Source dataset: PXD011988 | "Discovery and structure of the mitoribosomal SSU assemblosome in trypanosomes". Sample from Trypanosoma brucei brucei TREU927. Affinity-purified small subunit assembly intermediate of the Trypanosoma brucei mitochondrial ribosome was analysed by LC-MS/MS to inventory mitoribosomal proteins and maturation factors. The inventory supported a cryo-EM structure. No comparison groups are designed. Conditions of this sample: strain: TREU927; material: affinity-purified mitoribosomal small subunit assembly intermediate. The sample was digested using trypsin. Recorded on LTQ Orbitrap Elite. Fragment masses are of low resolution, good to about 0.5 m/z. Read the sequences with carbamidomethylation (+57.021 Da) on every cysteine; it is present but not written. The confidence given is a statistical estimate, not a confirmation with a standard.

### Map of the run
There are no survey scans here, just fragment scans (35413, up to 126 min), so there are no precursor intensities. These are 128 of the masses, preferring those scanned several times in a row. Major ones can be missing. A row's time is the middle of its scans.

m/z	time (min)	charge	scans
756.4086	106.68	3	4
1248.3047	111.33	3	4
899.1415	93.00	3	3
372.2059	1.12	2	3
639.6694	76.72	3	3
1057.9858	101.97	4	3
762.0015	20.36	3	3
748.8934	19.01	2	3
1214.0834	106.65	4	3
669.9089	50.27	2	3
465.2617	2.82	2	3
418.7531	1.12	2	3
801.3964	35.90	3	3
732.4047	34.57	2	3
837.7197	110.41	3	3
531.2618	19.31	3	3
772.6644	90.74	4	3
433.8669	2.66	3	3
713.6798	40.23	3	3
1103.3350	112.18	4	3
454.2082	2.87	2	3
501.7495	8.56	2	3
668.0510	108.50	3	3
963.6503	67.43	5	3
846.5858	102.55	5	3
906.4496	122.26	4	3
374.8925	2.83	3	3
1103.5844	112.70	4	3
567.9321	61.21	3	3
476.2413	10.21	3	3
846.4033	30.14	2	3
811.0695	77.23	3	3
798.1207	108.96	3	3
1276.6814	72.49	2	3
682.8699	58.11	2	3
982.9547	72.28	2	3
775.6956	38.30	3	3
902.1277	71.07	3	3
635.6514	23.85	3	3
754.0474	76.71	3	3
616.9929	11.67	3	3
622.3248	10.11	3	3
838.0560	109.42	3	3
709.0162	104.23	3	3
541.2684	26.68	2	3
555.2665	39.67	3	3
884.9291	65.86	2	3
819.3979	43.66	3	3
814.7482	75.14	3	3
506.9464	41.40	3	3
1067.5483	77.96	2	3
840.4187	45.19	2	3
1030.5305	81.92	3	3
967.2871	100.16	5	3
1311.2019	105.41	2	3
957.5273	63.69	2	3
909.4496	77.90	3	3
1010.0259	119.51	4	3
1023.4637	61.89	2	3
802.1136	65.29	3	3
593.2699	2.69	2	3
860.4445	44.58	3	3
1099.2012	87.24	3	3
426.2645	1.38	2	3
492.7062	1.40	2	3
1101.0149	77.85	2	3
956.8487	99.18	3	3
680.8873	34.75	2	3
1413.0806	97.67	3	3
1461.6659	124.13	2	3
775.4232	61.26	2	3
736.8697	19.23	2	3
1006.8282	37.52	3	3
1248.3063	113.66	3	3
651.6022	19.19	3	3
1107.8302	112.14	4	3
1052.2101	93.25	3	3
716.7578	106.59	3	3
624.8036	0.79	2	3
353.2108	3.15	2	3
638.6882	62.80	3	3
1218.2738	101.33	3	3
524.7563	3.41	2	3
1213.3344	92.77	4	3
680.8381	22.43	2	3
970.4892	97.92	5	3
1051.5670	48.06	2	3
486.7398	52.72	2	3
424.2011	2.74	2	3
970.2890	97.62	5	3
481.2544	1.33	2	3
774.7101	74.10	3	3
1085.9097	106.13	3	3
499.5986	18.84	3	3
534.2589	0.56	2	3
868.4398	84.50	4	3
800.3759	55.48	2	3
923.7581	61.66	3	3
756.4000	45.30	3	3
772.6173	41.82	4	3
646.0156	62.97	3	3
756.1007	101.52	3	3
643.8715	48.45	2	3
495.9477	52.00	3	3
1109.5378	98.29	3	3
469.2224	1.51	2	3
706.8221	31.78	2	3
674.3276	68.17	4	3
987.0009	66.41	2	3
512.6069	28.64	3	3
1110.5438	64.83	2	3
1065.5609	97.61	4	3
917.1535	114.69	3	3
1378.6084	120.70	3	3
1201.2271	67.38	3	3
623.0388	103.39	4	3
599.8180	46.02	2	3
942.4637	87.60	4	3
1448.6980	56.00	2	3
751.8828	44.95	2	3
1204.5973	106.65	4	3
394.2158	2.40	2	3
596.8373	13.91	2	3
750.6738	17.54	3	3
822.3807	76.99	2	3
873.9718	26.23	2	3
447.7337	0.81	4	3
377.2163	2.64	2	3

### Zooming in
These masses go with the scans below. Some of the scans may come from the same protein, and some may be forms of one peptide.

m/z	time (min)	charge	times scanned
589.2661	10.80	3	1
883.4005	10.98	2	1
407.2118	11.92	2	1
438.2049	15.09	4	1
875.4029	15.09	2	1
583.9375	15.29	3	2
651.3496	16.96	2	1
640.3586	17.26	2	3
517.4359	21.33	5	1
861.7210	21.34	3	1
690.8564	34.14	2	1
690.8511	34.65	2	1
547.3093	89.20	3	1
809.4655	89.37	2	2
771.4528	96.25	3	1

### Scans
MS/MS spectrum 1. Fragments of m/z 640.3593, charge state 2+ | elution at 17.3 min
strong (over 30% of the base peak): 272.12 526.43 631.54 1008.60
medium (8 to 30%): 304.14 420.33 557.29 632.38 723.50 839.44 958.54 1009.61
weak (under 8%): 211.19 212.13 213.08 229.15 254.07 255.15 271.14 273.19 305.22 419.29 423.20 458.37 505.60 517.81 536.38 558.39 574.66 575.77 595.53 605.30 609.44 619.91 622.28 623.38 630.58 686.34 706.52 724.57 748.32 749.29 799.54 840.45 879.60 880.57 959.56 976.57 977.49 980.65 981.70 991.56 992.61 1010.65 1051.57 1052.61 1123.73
Sequences that fit:
1. NRPLLEVGEPR [0.99]
Annotation:
- y2, 272.12
- y5, 557.29
- y9, 1009.61
- b2, 271.14
- b6, 723.50
- b8, 879.60
- b9, 1008.60
- y2-NH3, 255.15
- b2-NH3, 254.07
- a9, 980.65
- prec-H2O++, 631.54
- y5 M+1, 558.39
- b6 M+1, 724.57
- b8 M+1, 880.57
- y9 M+1, 1010.65

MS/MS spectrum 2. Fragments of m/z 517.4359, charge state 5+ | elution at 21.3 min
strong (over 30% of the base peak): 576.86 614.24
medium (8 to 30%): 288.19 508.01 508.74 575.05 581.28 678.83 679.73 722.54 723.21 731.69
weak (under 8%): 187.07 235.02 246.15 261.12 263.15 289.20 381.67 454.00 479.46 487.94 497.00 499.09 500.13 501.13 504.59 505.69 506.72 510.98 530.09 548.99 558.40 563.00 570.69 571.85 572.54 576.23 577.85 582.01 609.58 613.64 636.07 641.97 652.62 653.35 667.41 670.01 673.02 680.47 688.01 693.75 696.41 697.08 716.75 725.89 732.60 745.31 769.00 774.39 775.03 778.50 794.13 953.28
Sequences that fit:
1. MMENATRYPMSEHRPGEYDIR [0.99]
Annotation:
- y2, 288.19
- y11++, 679.73
- y18+++, 731.69
- a2, 235.02

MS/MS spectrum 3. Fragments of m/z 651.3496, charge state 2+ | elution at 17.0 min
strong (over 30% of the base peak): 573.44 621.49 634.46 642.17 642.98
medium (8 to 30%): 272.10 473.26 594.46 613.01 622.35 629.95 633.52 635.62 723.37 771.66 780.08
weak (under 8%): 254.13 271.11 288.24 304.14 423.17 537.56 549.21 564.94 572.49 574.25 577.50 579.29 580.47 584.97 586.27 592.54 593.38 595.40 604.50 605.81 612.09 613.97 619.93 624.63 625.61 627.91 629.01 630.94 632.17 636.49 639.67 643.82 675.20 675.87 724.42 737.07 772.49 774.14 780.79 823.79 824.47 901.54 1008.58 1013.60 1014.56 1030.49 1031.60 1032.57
Relative to scan 1, the neutral mass is about 21.98 Da heavier. Shared peaks include scan 1's b2, b6 and y2. Shifted by that mass: that scan's b9 to 1030.49, y5 to 579.29, y9 to 1031.60.
Sequences that fit:
1. NRPLLEVGEPR, carrying a sodium ion in place of a proton (+21.982 Da) at an undetermined site [0.90]
Annotation:
- y2, 272.10
- y3, 423.17
- y5, 579.29
- y9, 1031.60
- b2, 271.11
- b6, 723.37
- b9, 1030.49
- b5 or y10++, 594.46
- prec-H2O++, 642.17
- b6 M+1, 724.42

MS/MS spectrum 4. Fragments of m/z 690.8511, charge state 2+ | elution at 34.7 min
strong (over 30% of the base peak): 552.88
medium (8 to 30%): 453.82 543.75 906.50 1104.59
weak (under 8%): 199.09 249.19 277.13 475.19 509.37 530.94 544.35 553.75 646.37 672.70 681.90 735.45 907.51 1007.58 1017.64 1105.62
Sequences that fit:
1. YLPTPYPCTIR [0.90]
Annotation:
- y5, 646.37
- y7, 906.50
- y7++, 453.82
- y9, 1104.59
- y9++, 552.88
- b2, 277.13
- b4, 475.19
- b6, 735.45
- y9-H2O++, 543.75
- a2, 249.19
- prec-H2O++, 681.90
- y7 M+1, 907.51
- y9 M+1, 1105.62

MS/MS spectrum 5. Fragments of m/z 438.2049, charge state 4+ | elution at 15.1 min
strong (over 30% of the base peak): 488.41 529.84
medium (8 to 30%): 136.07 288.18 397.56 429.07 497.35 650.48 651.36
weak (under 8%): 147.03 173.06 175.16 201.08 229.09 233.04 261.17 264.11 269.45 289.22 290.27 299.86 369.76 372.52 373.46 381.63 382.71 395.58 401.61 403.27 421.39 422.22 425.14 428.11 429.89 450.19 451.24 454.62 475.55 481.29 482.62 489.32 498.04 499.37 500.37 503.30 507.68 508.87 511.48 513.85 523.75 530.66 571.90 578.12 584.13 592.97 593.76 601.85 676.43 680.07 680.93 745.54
Sequences that fit:
1. YPMSEHRPGEYDIR [0.99]
Annotation:
- y2, 288.18
- y7++, 425.14
- y8++, 503.30
- y9++, 571.90
- y11++, 680.07
- y12+++, 497.35
- y13+++, 529.84
- b10++, 592.97
- b12+++, 488.41
- imm. Y, 136.07

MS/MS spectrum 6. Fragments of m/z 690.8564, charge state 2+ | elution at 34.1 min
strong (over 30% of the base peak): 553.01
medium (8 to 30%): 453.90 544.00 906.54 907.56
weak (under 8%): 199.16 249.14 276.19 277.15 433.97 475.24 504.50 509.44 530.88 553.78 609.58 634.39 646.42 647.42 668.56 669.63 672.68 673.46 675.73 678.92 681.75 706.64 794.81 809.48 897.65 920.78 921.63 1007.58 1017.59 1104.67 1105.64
Same precursor as scan 4. Recurring here: scan 4's b2, b4, y5, y7, y7++, y9 and y9++.
Sequences that fit:
1. YLPTPYPCTIR [0.85]
Annotation:
- y5, 646.42
- y7, 906.54
- y7++, 453.90
- y9, 1104.67
- y9++, 553.01
- y10++, 609.58
- b2, 277.15
- b4, 475.24
- y9-H2O++, 544.00
- a2, 249.14
- y5 M+1, 647.42
- y7 M+1, 907.56
- y9 M+1, 1105.64

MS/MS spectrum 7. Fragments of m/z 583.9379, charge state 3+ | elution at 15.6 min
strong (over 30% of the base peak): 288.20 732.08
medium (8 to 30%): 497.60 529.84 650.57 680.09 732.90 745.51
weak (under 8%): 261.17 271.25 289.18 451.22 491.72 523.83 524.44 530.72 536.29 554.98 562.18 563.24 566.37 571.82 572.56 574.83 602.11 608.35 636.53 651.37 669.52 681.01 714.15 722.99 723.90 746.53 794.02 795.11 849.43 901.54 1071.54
The same neutral mass as scan 5, in a different charge state and at about the same time. Shared peaks include that scan's y2, y9++, y11++, y12+++ and y13+++.
Sequences that fit:
1. YPMSEHRPGEYDIR [0.99]
Annotation:
- y2, 288.20
- y7, 849.43
- y9++, 571.82
- y10++, 636.53
- y11++, 680.09
- y12+++, 497.60
- y13++, 794.02
- y13+++, 529.84
- b5, 608.35
- b7, 901.54
- b12++, 732.08
- b12-H2O++, 722.99
- y12++ or b6, 745.51

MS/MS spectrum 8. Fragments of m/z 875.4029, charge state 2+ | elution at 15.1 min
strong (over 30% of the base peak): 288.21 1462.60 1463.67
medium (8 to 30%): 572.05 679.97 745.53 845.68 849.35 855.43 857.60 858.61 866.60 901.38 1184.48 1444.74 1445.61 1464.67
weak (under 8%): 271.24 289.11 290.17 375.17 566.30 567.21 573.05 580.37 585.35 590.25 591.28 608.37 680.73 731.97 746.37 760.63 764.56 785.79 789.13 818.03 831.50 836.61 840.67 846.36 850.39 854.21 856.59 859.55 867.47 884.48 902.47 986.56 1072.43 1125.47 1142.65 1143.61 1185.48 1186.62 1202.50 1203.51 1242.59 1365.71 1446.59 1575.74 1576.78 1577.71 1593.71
Same neutral mass as scan 7, at another charge and at about the same time. The peaks in common include that scan's b5, b7, y2, y7, y9++ and y11++.
Sequences that fit:
1. YPMSEHRPGEYDIR [0.99]
Annotation:
- y2, 288.21
- y4, 566.30
- y7, 849.35
- y9, 1142.65
- y9++, 572.05
- y11++, 679.97
- y12++, 745.53
- b5, 608.37
- b7, 901.38
- b10, 1184.48
- b12, 1462.60
- b13, 1575.74
- y2-NH3, 271.24
- y7-H2O, 831.50
- y9-NH3, 1125.47
- b5-H2O, 590.25
- b12-H2O, 1444.74
- b12-NH3, 1445.61
- prec-H2O++, 866.60
- y4 M+1, 567.21
- y7 M+1, 850.39
- b7 M+1, 902.47
- y9 M+1, 1143.61
- b10 M+1, 1185.48
- b12-NH3 M+1, 1446.59
- b12 M+1, 1463.67

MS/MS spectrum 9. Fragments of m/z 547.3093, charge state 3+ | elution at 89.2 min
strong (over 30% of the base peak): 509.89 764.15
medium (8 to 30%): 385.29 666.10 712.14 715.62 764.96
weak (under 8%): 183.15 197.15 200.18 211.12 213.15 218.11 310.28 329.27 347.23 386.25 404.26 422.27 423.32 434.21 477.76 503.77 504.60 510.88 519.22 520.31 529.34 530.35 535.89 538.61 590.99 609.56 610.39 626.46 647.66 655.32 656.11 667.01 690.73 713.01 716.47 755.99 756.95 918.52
Sequences that fit:
1. IPVIFLVNLFDEAK with a sodium ion in place of a proton (+21.982 Da); the site is not settled [0.90]
Annotation:
- y2, 218.11
- y3, 347.23
- y10++, 609.56
- y11++, 666.10
- y12++, 715.62
- y13++, 764.15
- b2, 211.12
- b11++, 647.66
- b12++, 712.14
- y3-H2O, 329.27
- a2, 183.15

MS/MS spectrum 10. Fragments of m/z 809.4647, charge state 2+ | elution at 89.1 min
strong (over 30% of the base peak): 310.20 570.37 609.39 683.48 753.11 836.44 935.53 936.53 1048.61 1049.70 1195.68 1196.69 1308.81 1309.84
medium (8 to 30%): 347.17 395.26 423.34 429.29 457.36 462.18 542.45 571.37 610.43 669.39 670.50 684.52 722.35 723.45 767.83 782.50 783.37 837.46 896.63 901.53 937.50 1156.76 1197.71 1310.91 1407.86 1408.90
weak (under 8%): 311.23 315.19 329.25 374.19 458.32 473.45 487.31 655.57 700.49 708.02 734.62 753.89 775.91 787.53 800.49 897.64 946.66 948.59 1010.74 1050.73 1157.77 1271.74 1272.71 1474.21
Sequences that fit:
1. IPVIFLVNLFDEAK [0.99]
Annotation:
- y3, 347.17
- y4, 462.18
- y5, 609.39
- y6, 722.35
- y7, 836.44
- y8, 935.53
- y9, 1048.61
- y10, 1195.68
- y11, 1308.81
- y12, 1407.86
- y13++, 753.11
- b3, 310.20
- b4, 423.34
- b5, 570.37
- b6, 683.48
- b7, 782.50
- b8, 896.63
- b10, 1156.76
- b11, 1271.74
- y3-H2O, 329.25
- a4, 395.26
- a5, 542.45
- a6, 655.57
- prec-H2O++, 800.49
- b5 M+1, 571.37
- y5 M+1, 610.43
- b6 M+1, 684.52
- y6 M+1, 723.45
- b7 M+1, 783.37
- y7 M+1, 837.46
- b8 M+1, 897.64
- y8 M+1, 936.53
- y9 M+1, 1049.70
- b10 M+1, 1157.77
- y10 M+1, 1196.69
- b11 M+1, 1272.71
- y11 M+1, 1309.84
- y12 M+1, 1408.90

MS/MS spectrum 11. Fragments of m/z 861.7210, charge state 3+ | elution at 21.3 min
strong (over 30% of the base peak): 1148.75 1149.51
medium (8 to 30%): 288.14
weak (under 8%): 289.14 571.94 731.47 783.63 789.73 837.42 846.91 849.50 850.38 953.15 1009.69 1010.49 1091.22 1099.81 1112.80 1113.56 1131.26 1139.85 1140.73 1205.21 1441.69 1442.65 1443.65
Compared with scan 7, the neutral mass is about 833.35 Da heavier. The peaks in common include scan 7's y2, y7 and y9++. Moved by the same mass, divided by the ion's charge: scan 7's b5 to 1441.69 (b12 here), b12++ to 1148.75 (b19++ here).
Sequences that fit:
1. MMENATRYPMSEHRPGEYDIR [0.90]
Annotation:
- y2, 288.14
- y7, 849.50
- y9++, 571.94
- b12, 1441.69
- b17++, 1009.69
- b19++, 1148.75
- b12 M+1, 1442.65

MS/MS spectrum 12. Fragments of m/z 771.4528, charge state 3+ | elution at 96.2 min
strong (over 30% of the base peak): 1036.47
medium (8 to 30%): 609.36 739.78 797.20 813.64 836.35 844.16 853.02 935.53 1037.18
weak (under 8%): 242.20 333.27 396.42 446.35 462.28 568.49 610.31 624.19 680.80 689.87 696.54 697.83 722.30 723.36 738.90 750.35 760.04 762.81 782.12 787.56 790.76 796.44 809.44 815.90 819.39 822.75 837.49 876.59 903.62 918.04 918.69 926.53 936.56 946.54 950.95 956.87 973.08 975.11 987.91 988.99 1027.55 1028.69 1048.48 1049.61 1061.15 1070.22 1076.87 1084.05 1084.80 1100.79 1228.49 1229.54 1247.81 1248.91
Relative to scan 10, this peptide measures about 694.42 Da heavier. The peaks in common include scan 10's y4, y5, y6, y7 and y8.
Sequences that fit:
1. QIPSIRIPVIFLVNLFDEAK [0.99]
Annotation:
- y4, 462.28
- y5, 609.36
- y6, 722.30
- y7, 836.35
- y8, 935.53
- y14++, 809.44
- y18++, 1036.47
- b2, 242.20
- b15++, 853.02
- y7-NH3, 819.39
- y5 M+1, 610.31
- y6 M+1, 723.36
- y7 M+1, 837.49
- y8 M+1, 936.56

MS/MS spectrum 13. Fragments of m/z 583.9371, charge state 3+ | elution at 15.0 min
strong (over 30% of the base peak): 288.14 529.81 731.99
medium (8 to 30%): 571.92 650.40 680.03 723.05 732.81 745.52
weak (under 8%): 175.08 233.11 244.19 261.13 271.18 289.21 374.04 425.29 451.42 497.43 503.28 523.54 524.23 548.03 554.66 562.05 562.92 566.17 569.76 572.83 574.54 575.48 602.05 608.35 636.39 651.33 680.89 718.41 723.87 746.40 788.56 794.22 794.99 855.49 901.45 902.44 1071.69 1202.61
Same neutral mass as scan 5, at another charge and at about the same time. Shared peaks include that scan's y2, y9++, y11++, y12+++ and y13+++.
Sequences that fit:
1. YPMSEHRPGEYDIR [0.99]
Annotation:
- y2, 288.14
- y9++, 571.92
- y10++, 636.39
- y11++, 680.03
- y12++, 745.52
- y12+++, 497.43
- y13++, 794.22
- y13+++, 529.81
- b12++, 731.99
- b12-H2O++, 723.05

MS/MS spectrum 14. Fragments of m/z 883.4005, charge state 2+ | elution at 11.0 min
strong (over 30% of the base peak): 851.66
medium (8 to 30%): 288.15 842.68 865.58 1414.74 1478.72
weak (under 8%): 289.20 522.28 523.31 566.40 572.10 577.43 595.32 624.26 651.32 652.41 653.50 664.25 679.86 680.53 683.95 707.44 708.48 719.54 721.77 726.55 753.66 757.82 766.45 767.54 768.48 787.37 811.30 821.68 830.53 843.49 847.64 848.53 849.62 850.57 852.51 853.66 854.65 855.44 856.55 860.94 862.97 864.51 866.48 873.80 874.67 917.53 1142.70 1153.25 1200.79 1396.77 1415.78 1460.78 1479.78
Relative to scan 7, the neutral mass is about 15.99 Da heavier. Recurring here: that scan's y2, y7 and y9++. Shifted by that mass: scan 7's b7 to 917.53.
Sequences that fit:
1. YPM[Oxidation]SEHRPGEYDIR [0.90]
Annotation:
- y2, 288.15
- y7, 849.62
- y9, 1142.70
- y9++, 572.10
- y12++, 753.66
- b7, 917.53
- b12, 1478.72
- prec-H2O++, 874.67
- y7 M+1, 850.57
- b12 M+1, 1479.78

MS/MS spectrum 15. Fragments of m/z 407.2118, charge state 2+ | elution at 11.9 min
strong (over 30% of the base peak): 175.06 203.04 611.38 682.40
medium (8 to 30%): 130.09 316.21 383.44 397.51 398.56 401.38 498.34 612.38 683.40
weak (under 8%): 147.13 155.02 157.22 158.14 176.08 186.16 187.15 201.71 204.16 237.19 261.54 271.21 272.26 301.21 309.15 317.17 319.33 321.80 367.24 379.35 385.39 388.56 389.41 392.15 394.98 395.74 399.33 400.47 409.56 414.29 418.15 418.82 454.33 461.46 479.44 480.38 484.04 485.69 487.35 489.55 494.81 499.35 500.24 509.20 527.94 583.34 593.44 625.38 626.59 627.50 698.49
Sequences that fit:
1. MALSTYK [0.60]
Annotation:
- y4, 498.34
- y5, 611.38
- y6, 682.40
- b2, 203.04
- b3, 316.21
- y1-NH3, 130.09
- a2, 175.06
- y4 M+1, 499.35
- y5 M+1, 612.38
- y6 M+1, 683.40

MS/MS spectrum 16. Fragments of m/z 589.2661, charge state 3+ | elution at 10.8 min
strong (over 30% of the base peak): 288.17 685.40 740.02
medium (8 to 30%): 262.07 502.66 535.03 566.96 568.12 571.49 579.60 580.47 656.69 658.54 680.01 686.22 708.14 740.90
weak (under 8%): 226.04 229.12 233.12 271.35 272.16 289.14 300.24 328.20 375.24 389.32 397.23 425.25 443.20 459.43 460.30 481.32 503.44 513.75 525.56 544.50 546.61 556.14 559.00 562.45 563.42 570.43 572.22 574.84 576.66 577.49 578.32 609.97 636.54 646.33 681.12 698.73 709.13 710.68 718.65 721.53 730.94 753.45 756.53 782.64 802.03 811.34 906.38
Against scan 7, this peptide measures about 15.98 Da heavier. Recurring here: scan 7's y2 and y11++. Shifted by that mass, divided by the ion's charge: that scan's b12++ to 740.02, y13++ to 802.03, y13+++ to 535.03.
Sequences that fit:
1. YPM[Oxidation]SEHRPGEYDIR [0.90]
Annotation:
- y2, 288.17
- y11++, 680.01
- y12++, 753.45
- y13++, 802.03
- y13+++, 535.03
- b12++, 740.02
- a2, 233.12

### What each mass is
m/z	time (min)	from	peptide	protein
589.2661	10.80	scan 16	YPM[Oxidation]SEHRPGEYDIR	Tb05.6E7.50
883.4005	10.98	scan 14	YPM[Oxidation]SEHRPGEYDIR	Tb05.6E7.50
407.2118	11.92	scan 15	MALSTYK (uncertain)	Tb05.6E7.50, if the peptide is right
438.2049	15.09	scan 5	YPMSEHRPGEYDIR	Tb05.6E7.50
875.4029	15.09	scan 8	YPMSEHRPGEYDIR	Tb05.6E7.50
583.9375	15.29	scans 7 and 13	YPMSEHRPGEYDIR	Tb05.6E7.50
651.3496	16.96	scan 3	NRPLLEVGEPR + a sodium ion in place of a proton (+21.982 Da) (site open)	Tb05.6E7.50
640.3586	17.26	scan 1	NRPLLEVGEPR	Tb05.6E7.50
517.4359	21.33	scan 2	MMENATRYPMSEHRPGEYDIR	Tb05.6E7.50
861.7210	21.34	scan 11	MMENATRYPMSEHRPGEYDIR	Tb05.6E7.50
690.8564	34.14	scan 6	YLPTPYPCTIR	Tb05.6E7.50
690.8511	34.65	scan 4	YLPTPYPCTIR	Tb05.6E7.50
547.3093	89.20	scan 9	IPVIFLVNLFDEAK + a sodium ion in place of a proton (+21.982 Da) (site open)	Tb05.6E7.50
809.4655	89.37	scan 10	IPVIFLVNLFDEAK	Tb05.6E7.50
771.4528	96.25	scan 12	QIPSIRIPVIFLVNLFDEAK	Tb05.6E7.50

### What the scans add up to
- Scans 1, 2, 3, 4, 5, 6, 7, 8, 9, 10, 11, 12, 13, 14 and 16: 6 peptides of Ribosomal protein L9 domain-containing protein (Tb05.6E7.50, Q57UC5). These scans cover residues 64-126 of its 263 residues. Scan 15 may belong here too.